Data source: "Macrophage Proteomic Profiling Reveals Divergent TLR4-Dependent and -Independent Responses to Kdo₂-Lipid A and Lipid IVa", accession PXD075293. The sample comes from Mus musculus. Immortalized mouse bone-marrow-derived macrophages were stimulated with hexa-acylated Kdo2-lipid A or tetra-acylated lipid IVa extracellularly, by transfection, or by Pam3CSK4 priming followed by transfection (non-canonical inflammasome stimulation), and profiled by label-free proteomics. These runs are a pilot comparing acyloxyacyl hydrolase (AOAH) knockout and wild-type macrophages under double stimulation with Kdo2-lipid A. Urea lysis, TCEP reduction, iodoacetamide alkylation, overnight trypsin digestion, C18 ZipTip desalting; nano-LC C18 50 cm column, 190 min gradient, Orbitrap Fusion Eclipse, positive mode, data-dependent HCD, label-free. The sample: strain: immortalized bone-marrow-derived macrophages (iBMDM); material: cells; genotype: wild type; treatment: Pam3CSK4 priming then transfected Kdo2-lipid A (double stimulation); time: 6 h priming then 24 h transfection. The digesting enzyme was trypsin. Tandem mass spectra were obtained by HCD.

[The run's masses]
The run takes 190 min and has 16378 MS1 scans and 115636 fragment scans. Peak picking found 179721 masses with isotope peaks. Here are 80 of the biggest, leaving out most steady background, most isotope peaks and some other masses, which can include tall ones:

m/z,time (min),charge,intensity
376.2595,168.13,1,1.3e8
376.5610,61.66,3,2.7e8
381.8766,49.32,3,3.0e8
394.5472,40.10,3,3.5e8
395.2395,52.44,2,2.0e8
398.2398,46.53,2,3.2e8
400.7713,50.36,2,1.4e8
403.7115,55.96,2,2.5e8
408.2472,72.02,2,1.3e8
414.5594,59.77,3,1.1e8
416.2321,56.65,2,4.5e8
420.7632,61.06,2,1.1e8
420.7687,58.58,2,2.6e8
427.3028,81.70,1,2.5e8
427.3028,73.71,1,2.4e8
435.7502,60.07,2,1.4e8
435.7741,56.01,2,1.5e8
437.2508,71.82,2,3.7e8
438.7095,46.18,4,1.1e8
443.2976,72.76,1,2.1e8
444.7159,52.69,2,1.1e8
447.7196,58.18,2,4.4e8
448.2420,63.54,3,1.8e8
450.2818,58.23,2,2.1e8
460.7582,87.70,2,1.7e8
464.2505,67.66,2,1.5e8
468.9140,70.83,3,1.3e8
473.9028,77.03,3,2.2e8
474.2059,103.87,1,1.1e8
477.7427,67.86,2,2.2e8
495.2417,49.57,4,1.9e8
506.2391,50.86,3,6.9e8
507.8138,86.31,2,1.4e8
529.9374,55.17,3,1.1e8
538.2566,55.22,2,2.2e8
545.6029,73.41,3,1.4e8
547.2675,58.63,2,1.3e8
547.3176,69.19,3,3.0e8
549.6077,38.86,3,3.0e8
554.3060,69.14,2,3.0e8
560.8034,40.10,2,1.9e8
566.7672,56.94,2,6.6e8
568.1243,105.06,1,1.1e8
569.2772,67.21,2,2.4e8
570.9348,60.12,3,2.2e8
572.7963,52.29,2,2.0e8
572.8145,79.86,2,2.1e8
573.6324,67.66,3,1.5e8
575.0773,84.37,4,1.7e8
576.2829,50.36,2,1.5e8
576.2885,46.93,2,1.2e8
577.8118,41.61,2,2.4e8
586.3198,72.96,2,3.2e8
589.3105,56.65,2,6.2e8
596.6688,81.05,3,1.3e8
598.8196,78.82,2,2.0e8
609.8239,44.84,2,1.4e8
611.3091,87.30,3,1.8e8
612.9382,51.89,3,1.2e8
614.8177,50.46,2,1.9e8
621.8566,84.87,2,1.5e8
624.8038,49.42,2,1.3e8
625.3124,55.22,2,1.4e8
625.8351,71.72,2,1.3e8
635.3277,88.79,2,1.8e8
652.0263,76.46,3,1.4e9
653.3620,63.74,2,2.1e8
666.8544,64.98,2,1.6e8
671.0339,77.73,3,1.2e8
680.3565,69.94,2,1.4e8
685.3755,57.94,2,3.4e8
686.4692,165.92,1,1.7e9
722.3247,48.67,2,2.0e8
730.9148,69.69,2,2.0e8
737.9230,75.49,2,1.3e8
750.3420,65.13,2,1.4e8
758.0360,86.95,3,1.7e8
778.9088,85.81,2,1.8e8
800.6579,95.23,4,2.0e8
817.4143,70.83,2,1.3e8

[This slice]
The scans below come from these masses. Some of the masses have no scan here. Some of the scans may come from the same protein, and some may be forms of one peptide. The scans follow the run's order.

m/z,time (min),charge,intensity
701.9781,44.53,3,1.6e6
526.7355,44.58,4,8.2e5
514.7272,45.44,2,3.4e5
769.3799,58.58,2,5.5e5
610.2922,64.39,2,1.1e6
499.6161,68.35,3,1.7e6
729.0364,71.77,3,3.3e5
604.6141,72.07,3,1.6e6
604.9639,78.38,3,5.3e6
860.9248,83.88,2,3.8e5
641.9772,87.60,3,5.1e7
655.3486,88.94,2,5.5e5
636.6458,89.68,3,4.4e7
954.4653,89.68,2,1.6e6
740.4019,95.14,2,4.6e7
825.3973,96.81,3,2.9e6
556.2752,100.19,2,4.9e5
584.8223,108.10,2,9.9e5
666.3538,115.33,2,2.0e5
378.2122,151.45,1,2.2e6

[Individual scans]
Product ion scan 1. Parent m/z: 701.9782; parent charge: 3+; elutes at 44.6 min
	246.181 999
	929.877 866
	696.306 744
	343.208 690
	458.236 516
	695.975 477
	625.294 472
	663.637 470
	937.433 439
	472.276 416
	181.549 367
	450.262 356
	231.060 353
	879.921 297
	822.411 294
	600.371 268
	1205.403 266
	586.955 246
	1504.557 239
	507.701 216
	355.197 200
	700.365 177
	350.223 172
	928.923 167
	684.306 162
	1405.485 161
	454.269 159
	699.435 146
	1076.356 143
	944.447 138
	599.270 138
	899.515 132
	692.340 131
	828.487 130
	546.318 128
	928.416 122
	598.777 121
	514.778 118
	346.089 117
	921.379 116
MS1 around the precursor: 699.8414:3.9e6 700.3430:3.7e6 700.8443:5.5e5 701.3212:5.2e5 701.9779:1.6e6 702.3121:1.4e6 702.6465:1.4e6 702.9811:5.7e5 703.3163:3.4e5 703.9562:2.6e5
Putative IDs:
- DDDDDENKEEAEVKPEVK	0.99
Source protein: Eukaryotic translation initiation factor 3 subunit J-A (Eif3j1, Q3UGC7) (or a close relative)
Fragment matches: [(246.181, "y2"), (472.276, "y4"), (600.371, "y5"), (699.435, "y6"), (350.223, "y6^2+"), (828.487, "y7"), (899.515, "y8"), (450.262, "y8^2+"), (514.778, "y9^2+"), (700.365, "y12^2+"), (822.411, "y14^2+"), (879.921, "y15^2+"), (937.433, "y16^2+"), (625.294, "y16^3+"), (663.637, "y17^3+"), (231.060, "b2"), (346.089, "b3"), (1076.356, "b9"), (1205.403, "b10"), (1405.485, "b12"), (1504.557, "b13"), (929.877, "b16^2+"), (454.269, "y4-H2O"), (928.416, "y16-H2O^2+"), (928.923, "y16-NH3^2+"), (695.975, "parent-H2O^3+"), (696.306, "parent-NH3^3+"), (355.197, "KPE internal")]

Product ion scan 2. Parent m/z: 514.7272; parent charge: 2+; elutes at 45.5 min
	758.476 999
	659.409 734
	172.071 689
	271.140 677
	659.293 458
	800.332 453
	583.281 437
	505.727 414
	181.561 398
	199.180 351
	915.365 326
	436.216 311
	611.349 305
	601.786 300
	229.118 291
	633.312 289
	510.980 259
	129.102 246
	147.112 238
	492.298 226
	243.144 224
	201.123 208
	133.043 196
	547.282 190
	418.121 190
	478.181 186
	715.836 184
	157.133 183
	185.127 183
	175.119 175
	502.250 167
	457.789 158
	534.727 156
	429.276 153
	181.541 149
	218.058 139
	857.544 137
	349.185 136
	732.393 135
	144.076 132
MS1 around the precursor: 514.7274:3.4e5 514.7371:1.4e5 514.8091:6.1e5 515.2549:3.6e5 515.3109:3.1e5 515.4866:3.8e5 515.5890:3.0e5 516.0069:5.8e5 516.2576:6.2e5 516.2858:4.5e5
Putative IDs:
- LDGC(+57.02)FSSSR	0.99
Source protein: Alpha-N-acetylgalactosaminidase (Naga, Q9QWR8)
Fragment matches: [(175.119, "y1"), (349.185, "y3"), (436.216, "y4"), (583.281, "y5"), (800.332, "y7"), (915.365, "y8"), (229.118, "b2"), (201.123, "a2"), (505.727, "parent-H2O^2+"), (133.043, "imm C(cam)")]

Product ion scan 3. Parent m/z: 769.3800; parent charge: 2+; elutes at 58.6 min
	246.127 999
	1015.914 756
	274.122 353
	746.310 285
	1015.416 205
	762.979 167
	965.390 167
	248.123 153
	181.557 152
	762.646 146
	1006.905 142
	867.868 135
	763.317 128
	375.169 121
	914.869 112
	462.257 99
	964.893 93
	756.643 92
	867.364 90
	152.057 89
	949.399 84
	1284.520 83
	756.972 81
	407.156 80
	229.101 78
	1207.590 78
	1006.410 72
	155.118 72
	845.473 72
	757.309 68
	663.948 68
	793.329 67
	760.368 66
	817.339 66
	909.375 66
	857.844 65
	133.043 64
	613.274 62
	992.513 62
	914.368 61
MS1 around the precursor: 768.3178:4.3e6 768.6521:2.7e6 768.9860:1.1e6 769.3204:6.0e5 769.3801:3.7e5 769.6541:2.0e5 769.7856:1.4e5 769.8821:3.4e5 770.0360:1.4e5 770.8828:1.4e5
Putative IDs:
- GTTASQM(+15.99)AQALSLDK	0.90
Source protein: a variant or close relative of SPI3C (Serpinb6c, Q8VHQ0)
Fragment matches: [(462.257, "y4"), (845.473, "y8"), (992.513, "y9"), (1207.590, "y11"), (746.310, "b8-H2O"), (760.368, "parent-H2O^2+")]

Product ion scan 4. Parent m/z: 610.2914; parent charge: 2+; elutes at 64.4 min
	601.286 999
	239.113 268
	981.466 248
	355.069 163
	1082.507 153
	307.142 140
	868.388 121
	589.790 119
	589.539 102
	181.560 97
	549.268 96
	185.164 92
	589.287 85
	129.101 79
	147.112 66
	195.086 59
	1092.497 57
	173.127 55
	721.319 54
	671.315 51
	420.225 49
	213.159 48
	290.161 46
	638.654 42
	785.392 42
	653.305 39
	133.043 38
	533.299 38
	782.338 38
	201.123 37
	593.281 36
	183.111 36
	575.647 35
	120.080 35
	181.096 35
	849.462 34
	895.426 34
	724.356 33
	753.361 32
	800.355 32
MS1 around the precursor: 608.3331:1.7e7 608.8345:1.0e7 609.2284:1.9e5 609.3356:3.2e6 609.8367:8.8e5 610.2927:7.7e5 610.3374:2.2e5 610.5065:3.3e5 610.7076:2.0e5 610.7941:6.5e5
Putative IDs:
- HTLFGDELC(+57.02)K	0.99
Source protein: Albumin (ALB, P02769, Bos taurus), a common contaminant
Fragment matches: [(147.112, "y1"), (307.142, "y2"), (420.225, "y3"), (549.268, "y4"), (721.319, "y6"), (868.388, "y7"), (981.466, "y8"), (1082.507, "y9"), (239.113, "b2"), (671.315, "b6"), (800.355, "b7"), (129.101, "y1-H2O"), (653.305, "b6-H2O"), (782.338, "b7-H2O"), (895.426, "b8-H2O"), (601.286, "parent-H2O^2+"), (120.080, "imm F"), (133.043, "imm C(cam)")]

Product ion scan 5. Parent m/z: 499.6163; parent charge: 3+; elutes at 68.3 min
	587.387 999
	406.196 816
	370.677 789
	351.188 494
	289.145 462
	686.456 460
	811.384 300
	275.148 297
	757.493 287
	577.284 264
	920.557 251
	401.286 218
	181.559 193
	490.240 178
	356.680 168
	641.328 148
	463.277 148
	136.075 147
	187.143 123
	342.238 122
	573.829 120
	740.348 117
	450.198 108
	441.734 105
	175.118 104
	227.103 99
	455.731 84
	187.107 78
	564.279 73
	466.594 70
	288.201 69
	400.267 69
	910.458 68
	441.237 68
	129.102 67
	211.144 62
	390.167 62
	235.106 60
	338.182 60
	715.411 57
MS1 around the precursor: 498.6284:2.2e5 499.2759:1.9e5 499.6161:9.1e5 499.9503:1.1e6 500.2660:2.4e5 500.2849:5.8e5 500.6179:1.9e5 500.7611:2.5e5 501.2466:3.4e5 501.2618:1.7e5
Putative IDs:
- (+57.02)-RHPEYAVSVLLR	0.65
- RH(+57.02)PEYAVSVLLR	0.05
Source protein: Albumin (ALB, P02769, Bos taurus), a common contaminant, if the peptide is right
Fragment matches for the first candidate: [(175.118, "y1"), (288.201, "y2"), (401.286, "y3"), (587.387, "y5"), (686.456, "y6"), (757.493, "y7"), (920.557, "y8"), (573.829, "y10^2+"), (351.188, "b2"), (577.284, "b4"), (289.145, "b4^2+"), (740.348, "b5"), (370.677, "b5^2+"), (811.384, "b6"), (406.196, "b6^2+"), (910.458, "b7"), (455.731, "b7^2+"), (490.240, "b8-H2O^2+"), (187.107, "VS internal"), (227.103, "PE internal"), (235.106, "YA internal"), (390.167, "PEY internal"), (136.075, "imm Y")]

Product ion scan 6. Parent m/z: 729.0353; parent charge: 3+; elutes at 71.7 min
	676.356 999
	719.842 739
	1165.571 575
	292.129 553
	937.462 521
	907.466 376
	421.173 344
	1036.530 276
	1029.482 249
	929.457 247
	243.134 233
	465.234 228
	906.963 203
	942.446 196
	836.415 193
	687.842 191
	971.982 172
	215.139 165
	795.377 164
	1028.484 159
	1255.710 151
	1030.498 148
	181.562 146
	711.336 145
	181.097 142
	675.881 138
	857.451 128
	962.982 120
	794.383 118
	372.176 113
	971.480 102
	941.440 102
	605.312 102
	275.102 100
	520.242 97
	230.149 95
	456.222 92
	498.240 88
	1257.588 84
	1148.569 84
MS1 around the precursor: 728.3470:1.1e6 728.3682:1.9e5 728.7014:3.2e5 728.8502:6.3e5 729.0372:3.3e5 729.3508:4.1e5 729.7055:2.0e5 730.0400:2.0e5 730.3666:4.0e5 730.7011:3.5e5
Putative IDs:
- LEEPEESKVLTPEEQLADK at M+1	0.80
Source protein: Eukaryotic translation initiation factor 3 subunit J-A (Eif3j1, Q3UGC7) (or a close relative), if the peptide is right
Fragment matches: [(929.457, "y8"), (465.234, "y8^2+"), (1030.498, "y9"), (906.963, "y16^2+"), (971.480, "y17^2+"), (243.134, "b2"), (372.176, "b3"), (942.446, "b8"), (456.222, "y8-H2O^2+"), (962.982, "y17-NH3^2+"), (215.139, "a2"), (907.466, "y16^2+ 13C"), (971.982, "y17^2+ 13C")]

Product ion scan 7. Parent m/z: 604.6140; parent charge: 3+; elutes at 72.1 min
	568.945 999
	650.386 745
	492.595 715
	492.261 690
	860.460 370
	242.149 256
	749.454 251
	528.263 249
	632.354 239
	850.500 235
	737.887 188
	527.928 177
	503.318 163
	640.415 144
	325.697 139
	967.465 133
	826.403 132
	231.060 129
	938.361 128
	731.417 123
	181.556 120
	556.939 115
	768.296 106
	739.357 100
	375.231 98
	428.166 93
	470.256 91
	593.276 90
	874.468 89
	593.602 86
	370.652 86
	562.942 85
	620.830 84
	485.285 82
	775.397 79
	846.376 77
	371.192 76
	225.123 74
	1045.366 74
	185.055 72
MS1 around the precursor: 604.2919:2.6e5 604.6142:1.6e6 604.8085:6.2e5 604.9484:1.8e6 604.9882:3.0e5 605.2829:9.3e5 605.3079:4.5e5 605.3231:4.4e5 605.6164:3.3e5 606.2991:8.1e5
Putative IDs:
- DDP(+15.99)HAC(+57.02)YSTVFDKLK	0.20
- DDPH(+15.99)AC(+57.02)YSTVFDKLK	0.20
Source protein: Albumin (ALB, P02769, Bos taurus), a common contaminant, if the peptide is right
Fragment matches for the first candidate: [(503.318, "y4"), (650.386, "y5"), (325.697, "y5^2+"), (749.454, "y6"), (375.231, "y6^2+"), (850.500, "y7"), (527.928, "y13^3+"), (231.060, "b2"), (1045.366, "b9-H2O"), (528.263, "y13^3+ 13C")]

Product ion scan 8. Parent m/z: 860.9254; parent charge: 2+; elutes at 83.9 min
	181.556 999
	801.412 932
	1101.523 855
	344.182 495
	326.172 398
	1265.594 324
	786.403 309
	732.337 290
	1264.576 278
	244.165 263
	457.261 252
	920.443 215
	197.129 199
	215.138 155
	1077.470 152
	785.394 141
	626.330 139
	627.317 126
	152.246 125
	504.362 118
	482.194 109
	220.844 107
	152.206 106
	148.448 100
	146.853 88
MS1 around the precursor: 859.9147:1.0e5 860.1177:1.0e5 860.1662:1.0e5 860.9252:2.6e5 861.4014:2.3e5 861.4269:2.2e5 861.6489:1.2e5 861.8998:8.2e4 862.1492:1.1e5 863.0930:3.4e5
Putative IDs:
- LTELYGDQPPFSEPK	0.90
Source protein: Ubiquitin conjugation factor E4 B (Ube4b, Q9ES00)
Fragment matches: [(244.165, "y2"), (801.412, "y7"), (1101.523, "y10"), (1264.576, "y11"), (215.138, "b2"), (344.182, "b3"), (457.261, "b4"), (920.443, "b8"), (197.129, "b2-H2O"), (326.172, "b3-H2O")]

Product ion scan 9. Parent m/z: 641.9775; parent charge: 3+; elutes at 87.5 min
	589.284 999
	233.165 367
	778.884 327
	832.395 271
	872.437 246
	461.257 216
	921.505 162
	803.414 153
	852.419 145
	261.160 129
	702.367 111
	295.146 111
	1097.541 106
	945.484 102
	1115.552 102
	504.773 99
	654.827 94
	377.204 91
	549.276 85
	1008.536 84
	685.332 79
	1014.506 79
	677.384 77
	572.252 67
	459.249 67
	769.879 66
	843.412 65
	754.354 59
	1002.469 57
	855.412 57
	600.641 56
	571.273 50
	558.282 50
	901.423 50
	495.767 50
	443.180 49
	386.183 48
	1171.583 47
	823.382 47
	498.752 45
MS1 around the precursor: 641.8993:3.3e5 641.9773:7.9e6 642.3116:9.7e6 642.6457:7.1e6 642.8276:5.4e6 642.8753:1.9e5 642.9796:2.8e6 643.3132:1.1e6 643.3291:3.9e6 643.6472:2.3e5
Putative IDs: unknown

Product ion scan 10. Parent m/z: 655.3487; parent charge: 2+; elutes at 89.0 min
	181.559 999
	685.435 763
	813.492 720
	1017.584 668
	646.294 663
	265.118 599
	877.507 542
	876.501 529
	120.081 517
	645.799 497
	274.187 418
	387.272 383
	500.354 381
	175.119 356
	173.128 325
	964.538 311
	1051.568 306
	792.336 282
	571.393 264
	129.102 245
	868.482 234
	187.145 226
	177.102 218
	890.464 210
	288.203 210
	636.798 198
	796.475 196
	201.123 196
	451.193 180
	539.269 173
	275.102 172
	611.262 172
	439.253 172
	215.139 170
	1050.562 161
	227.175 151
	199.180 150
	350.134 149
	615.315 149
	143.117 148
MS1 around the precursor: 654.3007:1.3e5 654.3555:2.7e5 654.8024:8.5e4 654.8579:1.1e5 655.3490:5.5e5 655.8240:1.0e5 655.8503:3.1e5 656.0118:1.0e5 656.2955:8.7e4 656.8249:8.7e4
Putative IDs:
- EYGFQNAILVR	0.50
- EYGFQNALIVR	0.50
Source protein: Albumin (ALB, P02769, Bos taurus), a common contaminant
Fragment matches for the first candidate: [(175.119, "y1"), (274.187, "y2"), (387.272, "y3"), (500.354, "y4"), (571.393, "y5"), (685.435, "y6"), (813.492, "y7"), (1017.584, "y9"), (350.134, "b3"), (275.102, "b2-H2O"), (792.336, "b7-H2O"), (265.118, "a2"), (199.180, "IL-CO internal"), (227.175, "IL internal"), (120.081, "imm F")]

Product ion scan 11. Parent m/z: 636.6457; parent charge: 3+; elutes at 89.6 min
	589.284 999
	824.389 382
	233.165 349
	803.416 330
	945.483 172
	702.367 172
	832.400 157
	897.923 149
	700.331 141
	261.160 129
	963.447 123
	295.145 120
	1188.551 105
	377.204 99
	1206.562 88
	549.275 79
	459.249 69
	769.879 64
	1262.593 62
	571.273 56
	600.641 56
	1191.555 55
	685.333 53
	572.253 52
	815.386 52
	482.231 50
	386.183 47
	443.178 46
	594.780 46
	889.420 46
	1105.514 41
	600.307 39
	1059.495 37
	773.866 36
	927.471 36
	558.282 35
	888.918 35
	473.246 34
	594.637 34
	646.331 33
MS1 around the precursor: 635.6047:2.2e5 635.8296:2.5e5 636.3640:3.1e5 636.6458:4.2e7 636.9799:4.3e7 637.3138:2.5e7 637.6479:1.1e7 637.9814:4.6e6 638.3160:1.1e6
Putative IDs:
- LFTFHADIC(+57.02)TLPDTEK	0.99
Source protein: Albumin (ALB, P02769, Bos taurus), a common contaminant
Fragment matches: [(377.204, "y3"), (589.284, "y5"), (295.145, "y5^2+"), (702.367, "y6"), (803.416, "y7"), (963.447, "y8"), (482.231, "y8^2+"), (1191.555, "y10"), (1262.593, "y11"), (700.331, "y12^2+"), (773.866, "y13^2+"), (824.389, "y14^2+"), (897.923, "y15^2+"), (261.160, "b2"), (646.331, "b5"), (832.400, "b7"), (945.483, "b8"), (473.246, "b8^2+"), (1105.514, "b9"), (1206.562, "b10"), (571.273, "y5-H2O"), (572.253, "y5-NH3"), (1059.495, "y9-NH3"), (815.386, "y14-H2O^2+"), (888.918, "y15-H2O^2+"), (927.471, "b8-H2O"), (1188.551, "b10-H2O"), (594.780, "b10-H2O^2+"), (233.165, "a2"), (386.183, "TFH internal"), (443.178, "PDTE internal"), (889.420, "y15-H2O^2+ 13C")]

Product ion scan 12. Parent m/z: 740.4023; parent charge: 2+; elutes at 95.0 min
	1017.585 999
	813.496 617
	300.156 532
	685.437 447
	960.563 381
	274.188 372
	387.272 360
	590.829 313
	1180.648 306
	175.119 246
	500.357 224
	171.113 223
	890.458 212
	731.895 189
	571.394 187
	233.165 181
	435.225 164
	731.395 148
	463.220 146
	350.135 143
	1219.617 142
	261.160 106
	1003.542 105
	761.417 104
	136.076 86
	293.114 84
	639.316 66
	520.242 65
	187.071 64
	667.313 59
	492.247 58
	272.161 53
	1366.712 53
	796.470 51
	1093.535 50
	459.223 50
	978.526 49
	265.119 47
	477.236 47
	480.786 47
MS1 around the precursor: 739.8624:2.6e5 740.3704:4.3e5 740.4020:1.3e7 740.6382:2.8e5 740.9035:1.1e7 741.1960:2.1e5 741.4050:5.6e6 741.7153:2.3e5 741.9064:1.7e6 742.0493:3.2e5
Putative IDs:
- LGEYGFQNALIVR	0.80
- LGEYGFQNAILVR	0.20
Source protein: Albumin (ALB, P02769, Bos taurus), a common contaminant
Fragment matches for the first candidate: [(175.119, "y1"), (274.188, "y2"), (387.272, "y3"), (500.357, "y4"), (571.394, "y5"), (685.437, "y6"), (813.496, "y7"), (960.563, "y8"), (480.786, "y8^2+"), (1017.585, "y9"), (1180.648, "y10"), (590.829, "y10^2+"), (1366.712, "y12"), (171.113, "b2"), (300.156, "b3"), (463.220, "b4"), (520.242, "b5"), (667.313, "b6"), (1093.535, "b10"), (796.470, "y7-NH3"), (272.161, "a3"), (435.225, "a4"), (492.247, "a5"), (639.316, "a6"), (731.395, "parent-H2O^2+"), (731.895, "parent-NH3^2+"), (187.071, "GE internal"), (265.119, "EY-CO internal"), (293.114, "EY internal"), (350.135, "GEY internal"), (136.076, "imm Y")]

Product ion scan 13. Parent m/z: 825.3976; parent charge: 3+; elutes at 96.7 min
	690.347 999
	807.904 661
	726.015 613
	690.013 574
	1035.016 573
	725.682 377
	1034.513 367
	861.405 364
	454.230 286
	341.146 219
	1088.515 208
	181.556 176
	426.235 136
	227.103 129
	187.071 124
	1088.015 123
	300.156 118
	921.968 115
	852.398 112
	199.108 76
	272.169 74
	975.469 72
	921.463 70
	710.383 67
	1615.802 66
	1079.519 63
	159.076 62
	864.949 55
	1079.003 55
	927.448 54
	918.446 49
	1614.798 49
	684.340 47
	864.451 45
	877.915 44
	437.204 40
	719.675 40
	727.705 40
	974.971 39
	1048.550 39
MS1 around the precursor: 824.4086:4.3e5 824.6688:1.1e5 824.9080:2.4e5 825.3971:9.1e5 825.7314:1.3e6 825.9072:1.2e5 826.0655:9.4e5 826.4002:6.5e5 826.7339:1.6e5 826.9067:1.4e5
Putative IDs:
- DAIPENLP(+15.99)PLTADFAEDKDVC(+57.02)K	0.15
- DAIPENLPP(+15.99)LTADFAEDKDVC(+57.02)K	0.15
Source protein: Albumin (ALB, P02769, Bos taurus), a common contaminant, if the peptide is right
Fragment matches for the first candidate: [(861.405, "y15^2+"), (974.971, "y17^2+"), (1088.015, "y19^2+"), (725.682, "y19^3+"), (187.071, "b2"), (300.156, "b3"), (852.398, "y15-H2O^2+"), (1079.003, "y19-H2O^2+"), (159.076, "a2"), (726.015, "y19^3+ 13C"), (975.469, "y17^2+ 13C"), (1088.515, "y19^2+ 13C")]

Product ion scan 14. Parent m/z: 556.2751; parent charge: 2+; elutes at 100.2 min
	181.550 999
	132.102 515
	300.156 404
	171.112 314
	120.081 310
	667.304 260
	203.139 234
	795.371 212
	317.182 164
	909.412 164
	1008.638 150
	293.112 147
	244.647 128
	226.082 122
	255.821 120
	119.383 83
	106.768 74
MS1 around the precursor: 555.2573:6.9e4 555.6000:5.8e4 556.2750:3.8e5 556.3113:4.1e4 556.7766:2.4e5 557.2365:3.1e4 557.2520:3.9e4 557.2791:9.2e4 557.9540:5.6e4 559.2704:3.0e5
Putative IDs:
- LGEYGFQNAI	0.50
- LGEYGFQNAL	0.50
Source protein: Albumin (ALB, P02769, Bos taurus), a common contaminant
Fragment matches for the first candidate: [(132.102, "y1"), (203.139, "y2"), (317.182, "y3"), (171.112, "b2"), (300.156, "b3"), (667.304, "b6"), (795.371, "b7"), (909.412, "b8"), (293.112, "EY internal"), (120.081, "imm F")]

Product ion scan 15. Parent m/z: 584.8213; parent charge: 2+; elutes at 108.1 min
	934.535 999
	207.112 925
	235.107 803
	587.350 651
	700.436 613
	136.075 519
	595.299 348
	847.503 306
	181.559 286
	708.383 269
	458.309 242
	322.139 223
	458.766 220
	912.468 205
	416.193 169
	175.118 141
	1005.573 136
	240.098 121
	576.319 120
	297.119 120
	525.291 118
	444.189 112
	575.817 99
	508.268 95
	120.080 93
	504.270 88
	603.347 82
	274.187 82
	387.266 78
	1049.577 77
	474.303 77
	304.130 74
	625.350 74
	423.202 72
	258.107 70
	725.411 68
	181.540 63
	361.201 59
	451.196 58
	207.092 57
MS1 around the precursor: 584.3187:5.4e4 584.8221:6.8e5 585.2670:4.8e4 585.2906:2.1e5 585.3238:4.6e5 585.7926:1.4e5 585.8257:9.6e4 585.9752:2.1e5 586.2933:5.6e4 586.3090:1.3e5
Putative IDs:
- YASFLEALVR	0.99
Source protein: Eukaryotic translation initiation factor 3 subunit J-A (Eif3j1, Q3UGC7) (or a close relative)
Fragment matches: [(175.118, "y1"), (274.187, "y2"), (458.309, "y4"), (587.350, "y5"), (700.436, "y6"), (847.503, "y7"), (934.535, "y8"), (1005.573, "y9"), (235.107, "b2"), (322.139, "b3"), (458.766, "y8-H2O^2+"), (304.130, "b3-H2O"), (451.196, "b4-H2O"), (207.112, "a2"), (575.817, "parent-H2O^2+"), (120.080, "imm F"), (136.075, "imm Y"), (576.319, "parent-H2O^2+ 13C")]

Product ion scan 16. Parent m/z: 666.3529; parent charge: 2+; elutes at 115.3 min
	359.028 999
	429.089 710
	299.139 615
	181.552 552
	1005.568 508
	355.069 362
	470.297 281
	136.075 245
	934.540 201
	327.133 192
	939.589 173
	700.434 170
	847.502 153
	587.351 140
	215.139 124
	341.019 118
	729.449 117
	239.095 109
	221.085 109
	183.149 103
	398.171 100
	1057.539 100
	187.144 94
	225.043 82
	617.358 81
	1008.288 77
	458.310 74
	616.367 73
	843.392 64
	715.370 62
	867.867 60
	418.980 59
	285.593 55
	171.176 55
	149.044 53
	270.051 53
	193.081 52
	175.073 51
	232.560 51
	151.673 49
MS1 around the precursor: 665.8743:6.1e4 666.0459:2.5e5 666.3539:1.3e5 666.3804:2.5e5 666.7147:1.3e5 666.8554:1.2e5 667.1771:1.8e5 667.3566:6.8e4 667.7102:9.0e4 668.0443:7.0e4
Relative to scan 15, the neutral mass is about 163.06 Da heavier. Recurring here: scan 15's y4, y5, y6, y7, y8 and y9. Shifted by that mass: that scan's b2 to 398.171 (b3 here).
Putative IDs:
- YYASFLEALVR	0.99
Source protein: Eukaryotic translation initiation factor 3 subunit J-A (Eif3j1, Q3UGC7) (or a close relative)
Fragment matches: [(458.310, "y4"), (587.351, "y5"), (700.434, "y6"), (847.502, "y7"), (934.540, "y8"), (1005.568, "y9"), (327.133, "b2"), (398.171, "b3"), (299.139, "a2"), (136.075, "imm Y")]

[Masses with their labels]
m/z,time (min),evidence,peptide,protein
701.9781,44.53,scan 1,DDDDDENKEEAEVKPEVK,Eif3j1 (or a close relative)
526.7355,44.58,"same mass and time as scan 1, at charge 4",DDDDDENKEEAEVKPEVK,Eif3j1 (or a close relative)
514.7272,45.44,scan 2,LDGC(+57.02)FSSSR,Naga
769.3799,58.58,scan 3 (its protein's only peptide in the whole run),GTTASQM(+15.99)AQALSLDK,a variant or close relative of Serpinb6c (rests on one peptide)
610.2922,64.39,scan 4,HTLFGDELC(+57.02)K,"ALB of Bos taurus, a contaminant"
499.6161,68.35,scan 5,(+57.02)-RHPEYAVSVLLR (uncertain),"ALB of Bos taurus, a contaminant, if the peptide is right"
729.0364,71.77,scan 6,LEEPEESKVLTPEEQLADK at M+1 (uncertain),"Eif3j1 (or a close relative), if the peptide is right"
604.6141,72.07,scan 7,DDP(+15.99)HAC(+57.02)YSTVFDKLK (only a guess),"ALB of Bos taurus, a contaminant, if the peptide is right"
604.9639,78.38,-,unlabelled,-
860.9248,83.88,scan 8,LTELYGDQPPFSEPK,Ube4b
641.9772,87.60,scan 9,unlabelled,-
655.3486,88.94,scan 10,EYGFQNAILVR (I or L uncertain),"ALB of Bos taurus, a contaminant"
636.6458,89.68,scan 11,LFTFHADIC(+57.02)TLPDTEK,"ALB of Bos taurus, a contaminant"
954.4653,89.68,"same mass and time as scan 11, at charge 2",LFTFHADIC(+57.02)TLPDTEK,"ALB of Bos taurus, a contaminant"
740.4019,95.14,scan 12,LGEYGFQNALIVR (I or L uncertain),"ALB of Bos taurus, a contaminant"
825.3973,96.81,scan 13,DAIPENLP(+15.99)PLTADFAEDKDVC(+57.02)K (only a guess),"ALB of Bos taurus, a contaminant, if the peptide is right"
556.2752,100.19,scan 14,LGEYGFQNAI (I or L uncertain),"ALB of Bos taurus, a contaminant"
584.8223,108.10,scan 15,YASFLEALVR,Eif3j1 (or a close relative)
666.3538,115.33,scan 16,YYASFLEALVR,Eif3j1 (or a close relative)
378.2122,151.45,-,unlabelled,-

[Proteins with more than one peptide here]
- Scans 1, 15 and 16: 3 peptides of Eukaryotic translation initiation factor 3 subunit J-A (Eif3j1, Q3UGC7). These scans cover residues 56-73 and 178-188 of its 261 residues. Each could also come from a close relative. Scan 6 may belong here too.
- Scans 4, 10, 11, 12 and 14: 5 peptides of Albumin (ALB, P02769, Bos taurus), a common contaminant. These scans cover residues 91-100, 421-433 and 529-544 of its 607 residues. Scans 5, 7 and 13 may belong here too.